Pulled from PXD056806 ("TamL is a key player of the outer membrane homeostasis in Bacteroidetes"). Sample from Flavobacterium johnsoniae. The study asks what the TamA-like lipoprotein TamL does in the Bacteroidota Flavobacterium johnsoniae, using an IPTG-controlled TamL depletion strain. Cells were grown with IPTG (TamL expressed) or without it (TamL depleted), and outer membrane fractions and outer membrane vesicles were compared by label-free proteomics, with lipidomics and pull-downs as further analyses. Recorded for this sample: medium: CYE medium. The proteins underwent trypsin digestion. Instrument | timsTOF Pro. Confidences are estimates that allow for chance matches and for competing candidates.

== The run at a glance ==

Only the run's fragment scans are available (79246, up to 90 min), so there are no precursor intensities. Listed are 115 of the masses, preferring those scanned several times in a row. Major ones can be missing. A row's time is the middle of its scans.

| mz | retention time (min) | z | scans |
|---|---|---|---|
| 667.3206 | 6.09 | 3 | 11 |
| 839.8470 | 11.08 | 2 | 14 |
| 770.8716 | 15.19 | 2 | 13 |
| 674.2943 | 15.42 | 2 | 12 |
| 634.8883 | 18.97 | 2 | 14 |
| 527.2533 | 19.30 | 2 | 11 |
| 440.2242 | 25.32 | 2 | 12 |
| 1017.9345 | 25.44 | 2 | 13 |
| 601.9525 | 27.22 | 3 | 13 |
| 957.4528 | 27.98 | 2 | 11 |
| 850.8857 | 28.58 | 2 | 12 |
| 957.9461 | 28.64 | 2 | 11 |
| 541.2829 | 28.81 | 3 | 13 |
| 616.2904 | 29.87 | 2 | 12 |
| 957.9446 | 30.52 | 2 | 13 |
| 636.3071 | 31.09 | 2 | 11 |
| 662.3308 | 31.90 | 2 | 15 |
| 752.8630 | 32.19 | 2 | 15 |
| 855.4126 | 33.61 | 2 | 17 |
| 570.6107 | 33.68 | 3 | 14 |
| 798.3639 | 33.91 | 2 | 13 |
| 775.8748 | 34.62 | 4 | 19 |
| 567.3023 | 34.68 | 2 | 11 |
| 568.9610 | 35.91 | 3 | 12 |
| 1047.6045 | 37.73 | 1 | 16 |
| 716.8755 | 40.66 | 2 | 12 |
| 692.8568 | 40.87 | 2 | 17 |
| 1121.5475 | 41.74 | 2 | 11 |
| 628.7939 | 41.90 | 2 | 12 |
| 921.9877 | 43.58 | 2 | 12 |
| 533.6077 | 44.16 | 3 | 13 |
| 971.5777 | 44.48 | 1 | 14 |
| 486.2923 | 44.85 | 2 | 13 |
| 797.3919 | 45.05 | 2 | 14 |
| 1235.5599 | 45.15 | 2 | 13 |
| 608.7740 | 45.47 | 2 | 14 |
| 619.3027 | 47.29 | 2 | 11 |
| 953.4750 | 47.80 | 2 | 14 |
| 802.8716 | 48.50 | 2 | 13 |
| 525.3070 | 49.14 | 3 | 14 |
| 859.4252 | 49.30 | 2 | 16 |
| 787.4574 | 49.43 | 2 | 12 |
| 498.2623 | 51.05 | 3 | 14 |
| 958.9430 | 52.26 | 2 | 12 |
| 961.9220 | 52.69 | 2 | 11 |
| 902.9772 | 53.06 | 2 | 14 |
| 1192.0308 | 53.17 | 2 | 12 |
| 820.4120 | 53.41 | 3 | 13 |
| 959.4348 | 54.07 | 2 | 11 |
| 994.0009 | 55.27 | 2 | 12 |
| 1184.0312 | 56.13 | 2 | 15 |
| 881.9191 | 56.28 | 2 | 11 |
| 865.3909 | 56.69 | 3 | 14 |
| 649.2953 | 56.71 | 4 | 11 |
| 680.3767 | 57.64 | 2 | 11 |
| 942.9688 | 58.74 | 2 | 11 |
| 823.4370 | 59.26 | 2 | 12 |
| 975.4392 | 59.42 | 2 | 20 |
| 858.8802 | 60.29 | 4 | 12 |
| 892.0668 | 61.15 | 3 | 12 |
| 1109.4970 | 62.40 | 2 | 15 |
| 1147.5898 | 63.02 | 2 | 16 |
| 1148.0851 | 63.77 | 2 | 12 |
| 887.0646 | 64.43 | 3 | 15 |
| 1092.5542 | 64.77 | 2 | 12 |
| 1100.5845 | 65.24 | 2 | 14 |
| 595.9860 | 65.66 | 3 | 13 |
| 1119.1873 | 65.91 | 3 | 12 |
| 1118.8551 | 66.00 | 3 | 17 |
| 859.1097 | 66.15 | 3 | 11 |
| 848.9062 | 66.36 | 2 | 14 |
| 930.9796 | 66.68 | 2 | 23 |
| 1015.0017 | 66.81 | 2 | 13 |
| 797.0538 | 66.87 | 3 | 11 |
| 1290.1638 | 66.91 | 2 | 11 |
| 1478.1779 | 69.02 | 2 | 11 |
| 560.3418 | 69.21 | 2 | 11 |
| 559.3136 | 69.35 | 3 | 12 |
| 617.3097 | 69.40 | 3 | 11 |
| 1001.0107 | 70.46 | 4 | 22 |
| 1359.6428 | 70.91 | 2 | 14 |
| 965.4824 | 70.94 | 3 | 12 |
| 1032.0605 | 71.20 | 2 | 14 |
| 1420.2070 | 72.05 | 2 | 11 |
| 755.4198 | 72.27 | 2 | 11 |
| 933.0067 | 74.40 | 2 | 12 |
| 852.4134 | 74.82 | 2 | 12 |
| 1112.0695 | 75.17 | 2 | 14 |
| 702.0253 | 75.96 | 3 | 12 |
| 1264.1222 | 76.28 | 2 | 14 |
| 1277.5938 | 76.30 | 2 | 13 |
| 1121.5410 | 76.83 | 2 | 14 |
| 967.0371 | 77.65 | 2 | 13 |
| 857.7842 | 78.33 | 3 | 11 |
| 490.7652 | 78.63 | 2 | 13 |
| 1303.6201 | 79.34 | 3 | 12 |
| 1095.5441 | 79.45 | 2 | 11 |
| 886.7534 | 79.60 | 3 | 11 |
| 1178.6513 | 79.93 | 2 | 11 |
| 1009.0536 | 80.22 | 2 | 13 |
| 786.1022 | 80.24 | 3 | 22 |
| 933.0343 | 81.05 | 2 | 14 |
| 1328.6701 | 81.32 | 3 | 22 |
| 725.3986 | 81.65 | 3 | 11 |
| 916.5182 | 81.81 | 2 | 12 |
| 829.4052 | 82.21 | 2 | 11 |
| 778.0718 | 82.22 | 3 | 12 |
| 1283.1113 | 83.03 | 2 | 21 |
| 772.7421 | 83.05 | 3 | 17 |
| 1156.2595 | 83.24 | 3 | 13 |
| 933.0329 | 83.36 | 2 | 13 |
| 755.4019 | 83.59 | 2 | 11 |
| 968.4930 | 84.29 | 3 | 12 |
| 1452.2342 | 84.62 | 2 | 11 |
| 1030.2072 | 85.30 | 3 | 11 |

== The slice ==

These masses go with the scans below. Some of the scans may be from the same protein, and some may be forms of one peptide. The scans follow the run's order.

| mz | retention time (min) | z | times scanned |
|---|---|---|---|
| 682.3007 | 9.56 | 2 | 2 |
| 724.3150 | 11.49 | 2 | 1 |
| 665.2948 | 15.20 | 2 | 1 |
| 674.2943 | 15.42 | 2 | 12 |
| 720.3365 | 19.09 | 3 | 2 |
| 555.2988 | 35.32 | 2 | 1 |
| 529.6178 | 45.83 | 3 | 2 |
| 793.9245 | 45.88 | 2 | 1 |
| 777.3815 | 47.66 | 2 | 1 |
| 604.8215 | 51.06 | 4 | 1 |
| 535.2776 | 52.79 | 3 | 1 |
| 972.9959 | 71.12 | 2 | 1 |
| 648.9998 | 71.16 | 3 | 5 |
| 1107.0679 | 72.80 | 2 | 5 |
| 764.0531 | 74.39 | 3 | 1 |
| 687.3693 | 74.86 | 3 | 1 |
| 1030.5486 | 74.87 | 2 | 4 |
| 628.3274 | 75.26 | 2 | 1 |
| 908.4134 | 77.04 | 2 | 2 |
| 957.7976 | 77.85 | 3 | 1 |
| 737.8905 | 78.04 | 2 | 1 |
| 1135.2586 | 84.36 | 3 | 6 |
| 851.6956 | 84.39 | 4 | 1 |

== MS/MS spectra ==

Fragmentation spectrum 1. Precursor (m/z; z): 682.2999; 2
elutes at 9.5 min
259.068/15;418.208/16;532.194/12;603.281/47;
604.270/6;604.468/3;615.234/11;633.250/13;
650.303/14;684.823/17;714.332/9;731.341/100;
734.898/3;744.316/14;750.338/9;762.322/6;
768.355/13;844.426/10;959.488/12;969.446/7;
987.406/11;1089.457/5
Peaks accounted for: {"603.281": "y5", "731.341": "y6", "844.426": "y7", "633.250": "b5", "615.234": "b5-H2O", "768.355": "b7-CH4SO", "650.303": "precursor-CH4SO 2+"}
Sequences that fit:
1. EM(ox)ENLQADNQR | fairly high
Source protein: ATP synthase subunit b (atpF, A5FL32)

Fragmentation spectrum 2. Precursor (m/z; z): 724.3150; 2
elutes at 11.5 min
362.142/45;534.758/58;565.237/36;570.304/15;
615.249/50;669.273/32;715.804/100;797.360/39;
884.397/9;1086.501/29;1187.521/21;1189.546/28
Peaks accounted for: {"797.360": "y6", "884.397": "y7", "1086.501": "y9", "1187.521": "y10", "362.142": "b3", "715.804": "precursor-NH3 2+"}
Sequences that fit:
1. METTTSDYDKEK | medium
Source protein: Chaperonin GroEL (groEL, A5FIV1), if the peptide is right

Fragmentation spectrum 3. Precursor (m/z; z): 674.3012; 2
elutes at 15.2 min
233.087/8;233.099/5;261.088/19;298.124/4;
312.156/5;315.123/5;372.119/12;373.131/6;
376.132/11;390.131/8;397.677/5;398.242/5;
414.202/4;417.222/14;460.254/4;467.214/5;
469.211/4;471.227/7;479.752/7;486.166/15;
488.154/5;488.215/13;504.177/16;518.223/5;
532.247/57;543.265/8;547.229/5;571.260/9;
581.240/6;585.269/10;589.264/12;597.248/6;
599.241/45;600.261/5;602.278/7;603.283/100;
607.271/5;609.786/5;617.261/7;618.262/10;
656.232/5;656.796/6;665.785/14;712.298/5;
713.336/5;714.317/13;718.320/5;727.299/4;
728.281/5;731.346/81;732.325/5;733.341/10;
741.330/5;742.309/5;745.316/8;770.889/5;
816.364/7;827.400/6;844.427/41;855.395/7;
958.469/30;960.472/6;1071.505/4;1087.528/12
Compared with scan 1, this peptide measures about 16.00 Da lighter. Recurring here: scan 1's y5, y6 and y7. Moved by the same mass: scan 1's b5 to 617.261.
Peaks accounted for: {"417.222": "y3", "532.247": "y4", "603.283": "y5", "731.346": "y6", "844.427": "y7", "958.469": "y8", "1087.528": "y9", "609.786": "y10 2+", "261.088": "b2", "390.131": "b3", "504.177": "b4", "617.261": "b5", "745.316": "b6", "816.364": "b7", "585.269": "y5-H2O", "713.336": "y6-H2O", "714.317": "y6-NH3", "827.400": "y7-NH3", "414.202": "y7-NH3 2+", "471.227": "y8-NH3 2+", "372.119": "b3-H2O", "486.166": "b4-H2O", "599.241": "b5-H2O", "727.299": "b6-H2O", "728.281": "b6-NH3", "233.099": "a2", "589.264": "a5", "665.785": "precursor-NH3 2+", "488.215": "internal-MENL"}
Sequences that fit:
1. EMENLQADNQR | high
Source protein: ATP synthase subunit b (atpF, A5FL32)

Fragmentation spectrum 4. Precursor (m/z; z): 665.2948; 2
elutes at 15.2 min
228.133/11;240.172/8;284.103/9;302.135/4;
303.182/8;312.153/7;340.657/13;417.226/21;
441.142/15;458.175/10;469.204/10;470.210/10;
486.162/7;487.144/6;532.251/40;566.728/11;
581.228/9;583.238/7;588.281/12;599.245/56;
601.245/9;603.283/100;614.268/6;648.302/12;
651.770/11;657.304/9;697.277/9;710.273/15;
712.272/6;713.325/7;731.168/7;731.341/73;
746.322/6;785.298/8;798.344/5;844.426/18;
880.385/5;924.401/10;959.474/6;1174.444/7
Compared with scan 3, this peptide measures about 18.01 Da lighter. The peaks in common include scan 3's y3, y4, y5, y6 and y7. Moved by the same mass: that scan's b4 to 486.162, b5 to 599.245, b7 to 798.344.
Peaks accounted for: {"303.182": "y2", "417.226": "y3", "532.251": "y4", "603.283": "y5", "731.341": "y6", "844.426": "y7", "486.162": "b4", "599.245": "b5", "798.344": "b7", "713.325": "y6-H2O", "581.228": "b5-H2O", "710.273": "b6-NH3", "228.133": "internal-NL"}
Sequences that fit:
1. (pyro)-EMENLQADNQR | medium
Source protein: ATP synthase subunit b (atpF, A5FL32), if the peptide is right

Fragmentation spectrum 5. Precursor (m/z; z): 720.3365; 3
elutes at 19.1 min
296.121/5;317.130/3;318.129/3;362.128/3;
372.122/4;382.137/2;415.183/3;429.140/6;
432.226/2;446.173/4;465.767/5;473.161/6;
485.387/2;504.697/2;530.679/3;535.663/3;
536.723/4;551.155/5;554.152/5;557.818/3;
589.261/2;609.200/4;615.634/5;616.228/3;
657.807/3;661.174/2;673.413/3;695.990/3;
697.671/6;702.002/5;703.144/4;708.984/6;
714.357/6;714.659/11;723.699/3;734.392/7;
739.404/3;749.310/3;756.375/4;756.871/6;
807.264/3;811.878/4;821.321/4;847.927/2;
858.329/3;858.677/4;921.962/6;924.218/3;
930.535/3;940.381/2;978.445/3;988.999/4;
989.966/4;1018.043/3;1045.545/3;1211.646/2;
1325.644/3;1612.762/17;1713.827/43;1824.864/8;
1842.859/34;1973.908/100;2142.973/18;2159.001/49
Peaks accounted for: {"432.226": "y3", "930.535": "y7", "465.767": "y7 2+", "1045.545": "y8", "756.375": "y12 2+", "1612.762": "y13", "1713.827": "y14", "1842.859": "y15", "1973.908": "y16", "317.130": "b3", "446.173": "b4", "749.310": "b7", "1824.864": "y15-H2O", "978.445": "y16-H2O 2+", "429.140": "b4-NH3", "714.659": "precursor-NH3 3+", "2159.001": "precursor", "756.871": "y12 2+ M+1"}
Sequences that fit:
1. GQMETTTSDYDKEKLQER | high
Source protein: Chaperonin GroEL (groEL, A5FIV1)

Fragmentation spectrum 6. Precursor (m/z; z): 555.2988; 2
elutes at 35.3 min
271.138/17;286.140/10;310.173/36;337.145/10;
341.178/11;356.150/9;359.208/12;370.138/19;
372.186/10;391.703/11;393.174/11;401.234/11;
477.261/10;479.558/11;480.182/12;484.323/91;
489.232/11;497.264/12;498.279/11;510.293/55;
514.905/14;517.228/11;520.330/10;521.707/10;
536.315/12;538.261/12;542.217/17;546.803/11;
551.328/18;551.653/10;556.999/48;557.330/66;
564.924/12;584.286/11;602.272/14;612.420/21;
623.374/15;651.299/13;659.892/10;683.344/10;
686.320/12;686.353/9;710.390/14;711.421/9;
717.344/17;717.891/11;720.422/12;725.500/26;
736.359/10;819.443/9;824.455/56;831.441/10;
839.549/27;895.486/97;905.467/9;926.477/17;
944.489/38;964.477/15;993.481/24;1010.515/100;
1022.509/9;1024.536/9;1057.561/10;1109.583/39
Peaks accounted for: {"310.173": "y2", "510.293": "y4", "623.374": "y5", "824.455": "y7", "895.486": "y8", "1010.515": "y9", "286.140": "b3", "993.481": "y9-NH3", "683.344": "b7-H2O", "1109.583": "precursor"}
Sequences that fit:
1. VDANSITVYK | high
Source protein: 6-phosphogluconolactonase (Fjoh_2451, A5FH49)

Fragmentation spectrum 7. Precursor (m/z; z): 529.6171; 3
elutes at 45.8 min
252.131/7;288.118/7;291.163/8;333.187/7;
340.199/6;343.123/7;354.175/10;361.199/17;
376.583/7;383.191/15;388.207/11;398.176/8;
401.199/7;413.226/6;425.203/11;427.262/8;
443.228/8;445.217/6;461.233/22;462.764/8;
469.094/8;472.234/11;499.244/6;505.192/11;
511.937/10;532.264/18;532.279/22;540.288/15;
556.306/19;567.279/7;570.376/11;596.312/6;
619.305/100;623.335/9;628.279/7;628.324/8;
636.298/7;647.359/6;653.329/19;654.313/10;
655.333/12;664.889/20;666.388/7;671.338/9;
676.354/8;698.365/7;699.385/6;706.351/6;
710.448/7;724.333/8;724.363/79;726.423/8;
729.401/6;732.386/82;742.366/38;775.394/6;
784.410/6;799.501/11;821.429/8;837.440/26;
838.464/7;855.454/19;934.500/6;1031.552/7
Peaks accounted for: {"461.233": "y4", "532.279": "y5", "619.305": "y6", "732.386": "y7", "664.889": "y13 2+", "729.401": "y14 2+", "671.338": "b6", "742.366": "b7", "855.454": "b8", "628.324": "b12 2+", "443.228": "y4-H2O", "653.329": "b6-H2O", "654.313": "b6-NH3", "724.363": "b7-H2O", "837.440": "b8-H2O", "676.354": "b13-H2O 2+", "288.118": "a3", "401.199": "internal-LSAE", "427.262": "internal-IKNA"}
Sequences that fit:
1. EEGIKNALLSAENAK | high
Source protein: ATP synthase subunit b (atpF, A5FL32)

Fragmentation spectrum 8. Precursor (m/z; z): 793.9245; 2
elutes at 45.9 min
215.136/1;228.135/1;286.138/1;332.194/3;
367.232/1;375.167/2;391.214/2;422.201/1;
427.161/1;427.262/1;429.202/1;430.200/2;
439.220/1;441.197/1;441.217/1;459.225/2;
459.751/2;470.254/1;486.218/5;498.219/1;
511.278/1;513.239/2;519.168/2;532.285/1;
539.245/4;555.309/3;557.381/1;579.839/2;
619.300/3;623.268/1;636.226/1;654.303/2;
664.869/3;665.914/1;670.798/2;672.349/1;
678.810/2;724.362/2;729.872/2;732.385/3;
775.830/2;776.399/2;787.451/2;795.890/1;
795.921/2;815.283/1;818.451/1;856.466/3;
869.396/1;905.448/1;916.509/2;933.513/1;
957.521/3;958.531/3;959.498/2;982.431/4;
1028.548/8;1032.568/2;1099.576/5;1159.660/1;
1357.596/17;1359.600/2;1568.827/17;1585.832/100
Peaks accounted for: {"332.194": "y3", "619.300": "y6", "732.385": "y7", "916.509": "y9", "579.839": "y11 2+", "664.869": "y13 2+", "429.202": "b4", "654.303": "b6-NH3", "724.362": "b7-H2O"}
Sequences that fit:
1. EEGIKNALLSAENAK | fairly high
Source protein: ATP synthase subunit b (atpF, A5FL32)

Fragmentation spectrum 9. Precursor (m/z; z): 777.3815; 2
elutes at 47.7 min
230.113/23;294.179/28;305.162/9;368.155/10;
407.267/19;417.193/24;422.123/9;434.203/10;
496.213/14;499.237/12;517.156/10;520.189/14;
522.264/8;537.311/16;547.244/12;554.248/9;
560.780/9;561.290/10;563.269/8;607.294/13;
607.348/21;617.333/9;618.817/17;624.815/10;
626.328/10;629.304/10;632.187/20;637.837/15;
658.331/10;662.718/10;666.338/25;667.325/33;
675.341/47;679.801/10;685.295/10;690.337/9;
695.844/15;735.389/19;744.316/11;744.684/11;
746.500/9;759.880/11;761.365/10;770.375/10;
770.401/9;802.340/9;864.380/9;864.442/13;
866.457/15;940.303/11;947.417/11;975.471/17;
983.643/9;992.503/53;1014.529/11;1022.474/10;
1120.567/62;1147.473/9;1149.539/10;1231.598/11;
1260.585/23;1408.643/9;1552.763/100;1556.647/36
Peaks accounted for: {"294.179": "y2", "407.267": "y3", "607.348": "y5", "735.389": "y6", "864.442": "y7", "992.503": "y8", "1120.567": "y9", "560.780": "y9 2+", "624.815": "y10 2+", "675.341": "y11 2+", "434.203": "b4", "947.417": "b8", "1260.585": "b11", "975.471": "y8-NH3", "1231.598": "y10-NH3", "666.338": "y11-H2O 2+", "802.340": "b7-NH3"}
Sequences that fit:
1. GFTQQQEQAEIFK | high
Source protein: Metal-dependent hydrolase, endonuclease/exonuclease/phosphatase family (SAMN05444388_103191, A0A1M5KTS8)

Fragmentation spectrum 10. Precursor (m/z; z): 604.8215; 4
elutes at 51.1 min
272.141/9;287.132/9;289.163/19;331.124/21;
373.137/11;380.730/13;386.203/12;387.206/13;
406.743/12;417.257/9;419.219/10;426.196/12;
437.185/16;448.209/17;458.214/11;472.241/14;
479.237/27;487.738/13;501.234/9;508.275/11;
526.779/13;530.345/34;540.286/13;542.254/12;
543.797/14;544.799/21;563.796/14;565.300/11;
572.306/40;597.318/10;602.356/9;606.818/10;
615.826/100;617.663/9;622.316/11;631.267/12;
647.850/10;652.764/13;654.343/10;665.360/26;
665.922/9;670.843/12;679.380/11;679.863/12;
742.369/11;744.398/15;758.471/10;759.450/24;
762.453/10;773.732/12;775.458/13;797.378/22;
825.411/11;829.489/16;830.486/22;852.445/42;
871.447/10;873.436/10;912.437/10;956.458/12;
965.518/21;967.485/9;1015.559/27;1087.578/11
Peaks accounted for: {"289.163": "y2", "417.257": "y3", "530.345": "y4", "829.489": "y7", "1015.559": "y9", "508.275": "y9 2+", "543.797": "y10 2+", "572.306": "y11 2+", "615.826": "y12 2+", "665.360": "y13 2+", "873.436": "b8", "487.738": "b9 2+", "1087.578": "b10", "272.141": "y2-NH3", "563.796": "y11-NH3 2+", "606.818": "y12-H2O 2+", "871.447": "y17-NH3 2+", "956.458": "b9-H2O", "479.237": "b9-NH3 2+", "331.124": "internal-DNT", "373.137": "internal-GEAD", "472.241": "internal-IDKD"}
Sequences that fit:
1. VSIDKDNTTIVSGAGEADIIKNR | high
Source protein: Chaperonin GroEL (groEL, A5FIV1)

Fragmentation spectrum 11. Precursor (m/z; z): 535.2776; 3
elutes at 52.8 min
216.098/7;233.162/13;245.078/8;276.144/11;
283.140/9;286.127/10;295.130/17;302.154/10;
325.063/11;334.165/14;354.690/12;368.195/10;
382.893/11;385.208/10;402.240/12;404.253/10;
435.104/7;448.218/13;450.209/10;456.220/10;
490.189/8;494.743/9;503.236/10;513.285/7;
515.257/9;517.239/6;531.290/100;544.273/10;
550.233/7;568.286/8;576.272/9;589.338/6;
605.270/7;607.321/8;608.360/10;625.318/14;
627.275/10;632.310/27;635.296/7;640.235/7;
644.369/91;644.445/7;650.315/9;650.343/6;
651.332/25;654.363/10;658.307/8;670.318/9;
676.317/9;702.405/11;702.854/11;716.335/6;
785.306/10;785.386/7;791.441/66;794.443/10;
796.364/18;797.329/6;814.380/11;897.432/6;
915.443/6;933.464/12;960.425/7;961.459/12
Peaks accounted for: {"402.240": "y3", "531.290": "y4", "644.369": "y5", "791.441": "y6", "650.315": "b6", "513.285": "y4-H2O", "625.318": "y10-NH3 2+", "632.310": "b6-H2O", "796.364": "b7-NH3", "450.209": "internal-THPN"}
Sequences that fit:
1. VTHPNTYFIENIR | fairly high
Source protein: Uncharacterized protein (SAMN05444388_10270, A0A1M5IF02)

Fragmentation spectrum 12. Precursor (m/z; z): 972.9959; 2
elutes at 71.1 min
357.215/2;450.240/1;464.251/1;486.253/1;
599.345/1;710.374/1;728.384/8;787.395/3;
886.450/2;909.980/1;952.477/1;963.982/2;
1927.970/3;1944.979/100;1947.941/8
Peaks accounted for: {"787.395": "y14 2+", "728.384": "b6", "710.374": "b6-H2O", "963.982": "precursor-H2O 2+", "1944.979": "precursor"}
Sequences that fit:
1. EIELKDPLENMGAQMVK | low
Source protein: Chaperonin GroEL (groEL, A5FIV1), if the peptide is right

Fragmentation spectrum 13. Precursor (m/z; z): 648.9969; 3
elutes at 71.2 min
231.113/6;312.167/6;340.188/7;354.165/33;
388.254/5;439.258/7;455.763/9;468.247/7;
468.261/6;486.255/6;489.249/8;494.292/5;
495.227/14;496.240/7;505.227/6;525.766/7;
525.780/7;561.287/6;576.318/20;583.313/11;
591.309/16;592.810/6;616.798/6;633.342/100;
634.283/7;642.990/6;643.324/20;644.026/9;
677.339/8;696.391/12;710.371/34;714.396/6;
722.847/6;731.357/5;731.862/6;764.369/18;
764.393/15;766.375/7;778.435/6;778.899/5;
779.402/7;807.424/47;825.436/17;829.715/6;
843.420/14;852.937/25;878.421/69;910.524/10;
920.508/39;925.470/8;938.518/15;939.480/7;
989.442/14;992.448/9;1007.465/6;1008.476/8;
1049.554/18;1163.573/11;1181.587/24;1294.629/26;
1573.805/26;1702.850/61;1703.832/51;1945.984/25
Peaks accounted for: {"576.318": "y5", "633.342": "y6", "878.421": "y8", "1007.465": "y9", "1573.805": "y14", "1702.850": "y15", "825.436": "b7", "938.518": "b8", "591.309": "b10 2+", "495.227": "y9-H2O 2+", "778.899": "y14-NH3 2+", "843.420": "y15-NH3 2+", "354.165": "b3-H2O", "710.371": "b6-H2O", "807.424": "b7-H2O", "920.508": "b8-H2O", "1049.554": "b9-H2O", "525.766": "b9-NH3 2+", "1294.629": "b11-H2O", "910.524": "a8", "642.990": "precursor-H2O 3+", "643.324": "precursor-NH3 3+", "340.188": "internal-PLE", "486.255": "internal-ELKD", "779.402": "y14-NH3 2+ M+1"}
Sequences that fit:
1. EIELKDPLENMGAQMVK | high
Source protein: Chaperonin GroEL (groEL, A5FIV1)

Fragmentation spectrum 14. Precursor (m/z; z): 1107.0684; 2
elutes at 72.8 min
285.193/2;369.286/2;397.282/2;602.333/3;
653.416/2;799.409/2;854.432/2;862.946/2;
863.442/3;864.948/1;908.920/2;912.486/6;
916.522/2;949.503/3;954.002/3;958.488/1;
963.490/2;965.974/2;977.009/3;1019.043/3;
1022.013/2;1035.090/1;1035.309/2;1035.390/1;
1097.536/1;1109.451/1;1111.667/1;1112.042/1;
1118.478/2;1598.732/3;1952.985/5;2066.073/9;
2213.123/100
Peaks accounted for: {"602.333": "y5", "958.488": "y8", "908.920": "y16 2+", "1022.013": "y18 2+", "397.282": "b4", "916.522": "b9", "862.946": "b16 2+", "912.486": "b17 2+", "1952.985": "b18", "977.009": "b18 2+", "2066.073": "b19", "369.286": "a4", "2213.123": "precursor", "863.442": "b16 2+ M+1"}
Sequences that fit:
1. AVILPDAVHSDHC(cam)PVLVEIE | fairly high
Source protein: Exodeoxyribonuclease III Xth (Fjoh_0832, A5FLQ0)

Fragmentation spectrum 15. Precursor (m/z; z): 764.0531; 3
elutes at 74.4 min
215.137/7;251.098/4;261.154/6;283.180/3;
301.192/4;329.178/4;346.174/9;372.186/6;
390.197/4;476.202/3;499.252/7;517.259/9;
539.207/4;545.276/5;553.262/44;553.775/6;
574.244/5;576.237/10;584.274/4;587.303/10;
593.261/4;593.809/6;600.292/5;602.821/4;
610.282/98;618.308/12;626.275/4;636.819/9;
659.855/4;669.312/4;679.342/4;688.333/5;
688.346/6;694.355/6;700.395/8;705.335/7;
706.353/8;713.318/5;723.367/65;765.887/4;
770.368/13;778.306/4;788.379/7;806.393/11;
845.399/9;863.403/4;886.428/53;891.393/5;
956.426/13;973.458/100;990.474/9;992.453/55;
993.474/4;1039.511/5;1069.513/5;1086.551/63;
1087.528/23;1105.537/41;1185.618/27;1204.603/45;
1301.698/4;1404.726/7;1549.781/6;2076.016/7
Peaks accounted for: none made
Sequences that fit: none found

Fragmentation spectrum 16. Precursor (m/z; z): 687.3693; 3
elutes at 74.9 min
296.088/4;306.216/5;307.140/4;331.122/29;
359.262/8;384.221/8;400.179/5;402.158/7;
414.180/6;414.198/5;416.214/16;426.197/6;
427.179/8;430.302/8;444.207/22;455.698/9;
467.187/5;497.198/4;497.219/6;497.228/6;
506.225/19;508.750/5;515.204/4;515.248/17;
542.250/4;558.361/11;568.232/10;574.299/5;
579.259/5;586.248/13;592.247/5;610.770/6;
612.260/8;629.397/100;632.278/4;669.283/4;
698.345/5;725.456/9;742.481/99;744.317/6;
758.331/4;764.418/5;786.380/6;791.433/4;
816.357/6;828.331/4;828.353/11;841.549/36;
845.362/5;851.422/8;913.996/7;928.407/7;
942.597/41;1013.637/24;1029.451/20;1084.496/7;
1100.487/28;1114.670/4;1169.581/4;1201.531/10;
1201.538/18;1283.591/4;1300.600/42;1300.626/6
Peaks accounted for: {"359.262": "y3", "430.302": "y4", "558.361": "y5", "629.397": "y6", "742.481": "y7", "841.549": "y8", "942.597": "y9", "1013.637": "y10", "1114.670": "y11", "331.122": "b3", "444.207": "b4", "515.248": "b5", "744.317": "b8", "845.362": "b9", "725.456": "y7-NH3", "764.418": "y16-H2O 2+", "913.996": "y19-H2O 2+", "426.197": "b4-H2O", "427.179": "b4-NH3", "497.228": "b5-H2O", "669.283": "b7-H2O", "828.331": "b9-NH3", "928.407": "b10-H2O", "1029.451": "b11-H2O", "1100.487": "b12-H2O", "1201.531": "b13-H2O", "1300.600": "b14-H2O", "416.214": "a4", "384.221": "internal-LAQA", "414.198": "internal-NDLA"}
Sequences that fit:
1. TNDLAGDGTTTATVLAQAIVK | high
Source protein: Chaperonin GroEL (groEL, A5FIV1)

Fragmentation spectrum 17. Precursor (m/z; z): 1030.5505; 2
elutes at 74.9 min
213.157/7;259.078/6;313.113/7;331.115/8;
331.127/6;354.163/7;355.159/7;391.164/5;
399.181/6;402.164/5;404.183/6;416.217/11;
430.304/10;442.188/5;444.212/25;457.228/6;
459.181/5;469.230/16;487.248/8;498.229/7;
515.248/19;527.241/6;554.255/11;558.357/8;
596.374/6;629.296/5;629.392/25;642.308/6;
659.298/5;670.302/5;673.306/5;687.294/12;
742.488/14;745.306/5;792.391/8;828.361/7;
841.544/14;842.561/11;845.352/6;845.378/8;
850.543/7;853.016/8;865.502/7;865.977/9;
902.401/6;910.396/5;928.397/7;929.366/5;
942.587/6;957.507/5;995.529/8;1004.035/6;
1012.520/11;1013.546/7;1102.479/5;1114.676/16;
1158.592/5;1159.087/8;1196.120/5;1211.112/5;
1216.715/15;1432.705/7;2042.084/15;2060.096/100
Same neutral mass as scan 16, at another charge and at about the same time. Recurring here: that scan's b9, y4, y5, y6, y7, y8, y9 and y11.
Peaks accounted for: {"430.304": "y4", "558.357": "y5", "629.392": "y6", "742.488": "y7", "841.544": "y8", "942.587": "y9", "1114.676": "y11", "865.502": "y18 2+", "331.127": "b3", "444.212": "b4", "515.248": "b5", "687.294": "b7", "845.352": "b9", "313.113": "b3-H2O", "498.229": "b5-NH3", "554.255": "b6-H2O", "928.397": "b10-H2O", "929.366": "b10-NH3", "487.248": "a5", "659.298": "a7", "2060.096": "precursor"}
Sequences that fit:
1. TNDLAGDGTTTATVLAQAIVK | high
Source protein: Chaperonin GroEL (groEL, A5FIV1)

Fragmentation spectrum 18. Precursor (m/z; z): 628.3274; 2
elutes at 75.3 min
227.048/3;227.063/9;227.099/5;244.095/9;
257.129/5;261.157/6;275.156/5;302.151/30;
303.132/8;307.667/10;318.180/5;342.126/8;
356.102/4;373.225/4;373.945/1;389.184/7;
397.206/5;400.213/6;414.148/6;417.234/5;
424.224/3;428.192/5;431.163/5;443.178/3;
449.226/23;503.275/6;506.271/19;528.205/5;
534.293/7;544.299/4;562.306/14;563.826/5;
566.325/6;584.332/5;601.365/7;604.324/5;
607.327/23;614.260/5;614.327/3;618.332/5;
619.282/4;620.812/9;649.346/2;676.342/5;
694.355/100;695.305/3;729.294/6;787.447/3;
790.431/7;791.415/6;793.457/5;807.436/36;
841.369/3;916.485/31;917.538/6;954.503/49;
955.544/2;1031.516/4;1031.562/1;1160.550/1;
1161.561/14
Peaks accounted for: {"506.271": "y4", "607.327": "y5", "694.355": "y6", "807.436": "y7", "954.503": "y8", "534.293": "y9 2+", "302.151": "b3", "449.226": "b4", "562.306": "b5", "649.346": "b6", "676.342": "y6-H2O", "544.299": "b5-H2O"}
Sequences that fit:
1. GMIFISTPFSR | high
Source protein: N-acetylneuraminate synthase (SAMN05444388_103296, A0A1M5L1U9)

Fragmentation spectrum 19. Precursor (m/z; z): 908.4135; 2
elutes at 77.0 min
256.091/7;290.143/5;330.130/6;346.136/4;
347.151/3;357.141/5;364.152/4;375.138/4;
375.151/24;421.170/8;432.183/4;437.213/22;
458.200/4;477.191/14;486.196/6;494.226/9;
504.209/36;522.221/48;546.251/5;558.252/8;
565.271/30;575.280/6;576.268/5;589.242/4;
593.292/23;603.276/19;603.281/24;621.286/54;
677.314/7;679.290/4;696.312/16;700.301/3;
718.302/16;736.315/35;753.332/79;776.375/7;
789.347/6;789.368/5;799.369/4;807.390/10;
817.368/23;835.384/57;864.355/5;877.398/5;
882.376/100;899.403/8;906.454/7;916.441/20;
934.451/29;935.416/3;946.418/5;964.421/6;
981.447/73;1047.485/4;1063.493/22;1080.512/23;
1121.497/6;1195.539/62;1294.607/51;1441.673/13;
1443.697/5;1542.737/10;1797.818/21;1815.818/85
Peaks accounted for: {"290.143": "y2", "437.213": "y3", "565.271": "y4", "696.312": "y5", "753.332": "y6", "882.376": "y7", "981.447": "y8", "1080.512": "y9", "1195.539": "y10", "1294.607": "y11", "1441.673": "y12", "1542.737": "y13", "375.151": "b4", "522.221": "b5", "621.286": "b6", "736.315": "b7", "835.384": "b8", "934.451": "b9", "1063.493": "b10", "679.290": "y5-NH3", "964.421": "y8-NH3", "256.091": "b3-H2O", "357.141": "b4-H2O", "504.209": "b5-H2O", "603.276": "b6-H2O", "718.302": "b7-H2O", "817.368": "b8-H2O", "916.441": "b9-H2O", "494.226": "a5", "593.292": "a6", "807.390": "a8", "906.454": "a9", "899.403": "precursor-H2O 2+", "1815.818": "precursor", "346.136": "internal-DTF-H2O", "364.152": "internal-DTF"}
Sequences that fit:
1. GTDTFVDVVEGMQFDR | high
Source protein: Chaperonin GroEL (groEL, A5FIV1)

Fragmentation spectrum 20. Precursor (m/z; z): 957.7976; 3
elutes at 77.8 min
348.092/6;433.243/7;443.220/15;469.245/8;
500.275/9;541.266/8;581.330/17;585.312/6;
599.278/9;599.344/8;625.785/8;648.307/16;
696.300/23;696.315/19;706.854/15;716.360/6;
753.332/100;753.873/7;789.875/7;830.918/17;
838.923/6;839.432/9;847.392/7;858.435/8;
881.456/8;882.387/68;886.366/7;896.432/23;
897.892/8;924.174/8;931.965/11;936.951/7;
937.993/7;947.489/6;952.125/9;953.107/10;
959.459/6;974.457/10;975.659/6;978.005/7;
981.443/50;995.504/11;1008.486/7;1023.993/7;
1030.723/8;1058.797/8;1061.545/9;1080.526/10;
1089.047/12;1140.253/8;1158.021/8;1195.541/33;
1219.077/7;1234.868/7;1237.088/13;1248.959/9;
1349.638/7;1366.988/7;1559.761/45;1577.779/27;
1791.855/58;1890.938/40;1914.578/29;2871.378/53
Relative to scan 19, the neutral mass is about 1055.56 Da heavier. Shared peaks include that scan's y5, y6, y7, y8, y9 and y10. Shifted by that mass: scan 19's b5 to 1577.779 (b15 here), b7 to 1791.855 (b17 here), b8 to 1890.938 (b18 here).
Peaks accounted for: {"696.315": "y5", "753.332": "y6", "882.387": "y7", "981.443": "y8", "1080.526": "y9", "1195.541": "y10", "1237.088": "y22 2+", "500.275": "b5", "599.344": "b6", "1577.779": "b15", "838.923": "b16 2+", "1791.855": "b17", "896.432": "b17 2+", "1890.938": "b18", "995.504": "b19 2+", "581.330": "b6-H2O", "706.854": "b14-H2O 2+", "1559.761": "b15-H2O", "936.951": "b18-H2O 2+", "952.125": "precursor-NH3 3+", "2871.378": "precursor", "839.432": "b16 2+ M+1"}
Sequences that fit:
1. EGVITVEEAKGTDTFVDVVEGMQFDR | fairly high
Source protein: Chaperonin GroEL (groEL, A5FIV1)

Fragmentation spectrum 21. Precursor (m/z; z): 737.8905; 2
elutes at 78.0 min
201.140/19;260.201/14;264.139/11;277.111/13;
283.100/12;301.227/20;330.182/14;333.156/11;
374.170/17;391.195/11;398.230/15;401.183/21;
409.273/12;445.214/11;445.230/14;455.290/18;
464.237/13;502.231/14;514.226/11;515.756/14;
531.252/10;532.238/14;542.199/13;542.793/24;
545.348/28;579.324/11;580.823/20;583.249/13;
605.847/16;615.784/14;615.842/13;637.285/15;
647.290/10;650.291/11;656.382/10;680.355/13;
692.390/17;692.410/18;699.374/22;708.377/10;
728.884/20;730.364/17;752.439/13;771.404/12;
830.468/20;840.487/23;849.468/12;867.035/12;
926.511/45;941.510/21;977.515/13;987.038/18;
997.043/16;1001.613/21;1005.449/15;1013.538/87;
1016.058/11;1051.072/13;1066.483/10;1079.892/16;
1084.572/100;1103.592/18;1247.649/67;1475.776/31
Peaks accounted for: {"545.348": "y5", "692.410": "y6", "926.511": "y8", "1013.538": "y9", "1084.572": "y10", "542.793": "y10 2+", "1247.649": "y11", "391.195": "b3", "374.170": "b3-NH3", "445.214": "b4-NH3", "531.252": "b5-H2O", "532.238": "b5-NH3", "728.884": "precursor-H2O 2+"}
Sequences that fit:
1. QVYASSFFSGLLR | high
Source protein: Por secretion system C-terminal sorting domain-containing protein (SAMN05444388_109107, A0A1M5S303)

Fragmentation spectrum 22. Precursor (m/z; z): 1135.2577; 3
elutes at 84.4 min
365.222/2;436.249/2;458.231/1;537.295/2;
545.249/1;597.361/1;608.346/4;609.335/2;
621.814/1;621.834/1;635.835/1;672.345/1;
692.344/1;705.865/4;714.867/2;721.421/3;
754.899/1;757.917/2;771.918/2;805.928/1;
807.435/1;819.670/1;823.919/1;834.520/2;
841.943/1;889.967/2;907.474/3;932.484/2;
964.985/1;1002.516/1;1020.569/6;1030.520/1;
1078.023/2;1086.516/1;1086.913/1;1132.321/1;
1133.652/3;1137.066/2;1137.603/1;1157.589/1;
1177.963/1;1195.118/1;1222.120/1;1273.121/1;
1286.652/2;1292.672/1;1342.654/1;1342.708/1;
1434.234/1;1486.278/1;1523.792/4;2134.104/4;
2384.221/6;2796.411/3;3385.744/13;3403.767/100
Peaks accounted for: {"365.222": "y3", "436.249": "y4", "537.295": "y5", "608.346": "y6", "721.421": "y7", "834.520": "y8", "1020.569": "y10", "1133.652": "y11", "2134.104": "y21", "458.231": "b5", "545.249": "b6", "1157.589": "b11", "635.835": "b12 2+", "714.867": "b14 2+", "907.474": "b18 2+", "1086.516": "b21 2+", "2384.221": "b23", "2796.411": "b27", "1434.234": "b28 2+", "705.865": "b14-H2O 2+", "1523.792": "b15-H2O", "805.928": "b16-H2O 2+", "841.943": "b17-NH3 2+", "1078.023": "b21-NH3 2+", "3403.767": "precursor"}
Sequences that fit:
1. VVGSDSDKIQQIASISANNDEVIGELIATAFAK | fairly high
Source protein: Chaperonin GroEL (groEL, A5FIV1)

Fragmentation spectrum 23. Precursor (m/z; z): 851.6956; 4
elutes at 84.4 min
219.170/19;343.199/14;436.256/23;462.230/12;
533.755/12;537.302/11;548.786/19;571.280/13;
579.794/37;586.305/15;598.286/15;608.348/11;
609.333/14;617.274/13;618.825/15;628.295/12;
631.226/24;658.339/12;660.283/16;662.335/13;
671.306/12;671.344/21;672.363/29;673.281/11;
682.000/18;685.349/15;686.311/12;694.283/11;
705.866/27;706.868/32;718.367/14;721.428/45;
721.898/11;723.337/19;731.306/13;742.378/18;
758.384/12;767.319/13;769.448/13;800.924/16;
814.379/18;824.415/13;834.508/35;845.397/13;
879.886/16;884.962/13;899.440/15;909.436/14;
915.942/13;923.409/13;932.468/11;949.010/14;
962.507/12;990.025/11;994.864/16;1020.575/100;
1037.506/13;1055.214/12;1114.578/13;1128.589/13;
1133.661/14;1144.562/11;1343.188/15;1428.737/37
The same neutral mass as scan 22, in a different charge state and at about the same time. The peaks in common include scan 22's y4, y5, y6, y7, y8, y10 and y11.
Peaks accounted for: {"436.256": "y4", "537.302": "y5", "608.348": "y6", "721.428": "y7", "834.508": "y8", "1020.575": "y10", "1133.661": "y11", "343.199": "b4", "660.283": "b7", "671.344": "b13 2+", "1428.737": "b14", "705.866": "b14-H2O 2+"}
Sequences that fit:
1. VVGSDSDKIQQIASISANNDEVIGELIATAFAK | fairly high
Source protein: Chaperonin GroEL (groEL, A5FIV1)

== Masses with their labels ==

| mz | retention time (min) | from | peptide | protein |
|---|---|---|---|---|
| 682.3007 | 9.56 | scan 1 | EM(ox)ENLQADNQR | atpF |
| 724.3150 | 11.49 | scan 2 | METTTSDYDKEK (uncertain) | groEL, if the peptide is right |
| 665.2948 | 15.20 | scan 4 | (pyro)-EMENLQADNQR (uncertain) | atpF, if the peptide is right |
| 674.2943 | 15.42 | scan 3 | EMENLQADNQR | atpF |
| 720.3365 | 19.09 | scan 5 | GQMETTTSDYDKEKLQER | groEL |
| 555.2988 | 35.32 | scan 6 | VDANSITVYK | 6-phosphogluconolactonase (A5FH49) |
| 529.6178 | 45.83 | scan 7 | EEGIKNALLSAENAK | atpF |
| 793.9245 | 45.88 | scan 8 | EEGIKNALLSAENAK | atpF |
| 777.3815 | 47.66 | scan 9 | GFTQQQEQAEIFK | Metal-dependent hydrolase, endonuclease/exonuclease/phosphatase family (A0A1M5KTS8) |
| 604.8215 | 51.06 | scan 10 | VSIDKDNTTIVSGAGEADIIKNR | groEL |
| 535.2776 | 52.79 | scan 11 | VTHPNTYFIENIR | Uncharacterized protein (A0A1M5IF02) |
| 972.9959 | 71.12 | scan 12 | EIELKDPLENMGAQMVK (uncertain) | groEL, if the peptide is right |
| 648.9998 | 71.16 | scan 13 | EIELKDPLENMGAQMVK | groEL |
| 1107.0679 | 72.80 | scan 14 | AVILPDAVHSDHC(cam)PVLVEIE | Exodeoxyribonuclease III Xth (A5FLQ0) |
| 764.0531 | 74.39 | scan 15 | no label | - |
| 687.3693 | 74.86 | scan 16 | TNDLAGDGTTTATVLAQAIVK | groEL |
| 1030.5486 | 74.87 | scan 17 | TNDLAGDGTTTATVLAQAIVK | groEL |
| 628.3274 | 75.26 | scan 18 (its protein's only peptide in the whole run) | GMIFISTPFSR | N-acetylneuraminate synthase (A0A1M5L1U9) (rests on one peptide) |
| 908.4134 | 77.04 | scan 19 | GTDTFVDVVEGMQFDR | groEL |
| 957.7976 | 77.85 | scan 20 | EGVITVEEAKGTDTFVDVVEGMQFDR | groEL |
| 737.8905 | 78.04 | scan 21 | QVYASSFFSGLLR | Por secretion system C-terminal sorting domain-containing protein (A0A1M5S303) |
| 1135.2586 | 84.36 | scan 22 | VVGSDSDKIQQIASISANNDEVIGELIATAFAK | groEL |
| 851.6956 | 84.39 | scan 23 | VVGSDSDKIQQIASISANNDEVIGELIATAFAK | groEL |

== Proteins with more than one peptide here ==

- Scans 1, 3, 7 and 8: 2 peptides of ATP synthase subunit b (atpF, A5FL32). These scans cover residues 43-57 and 59-69 of its 166 residues. Scan 4 may belong here too.
- Scans 5, 10, 13, 16, 17, 19, 20, 22 and 23: 7 peptides of Chaperonin GroEL (groEL, A5FIV1). These scans cover residues 58-74, 80-100, 136-168, 172-197, 323-345 and 351-368 of its 543 residues. Scans 2 and 12 may belong here too.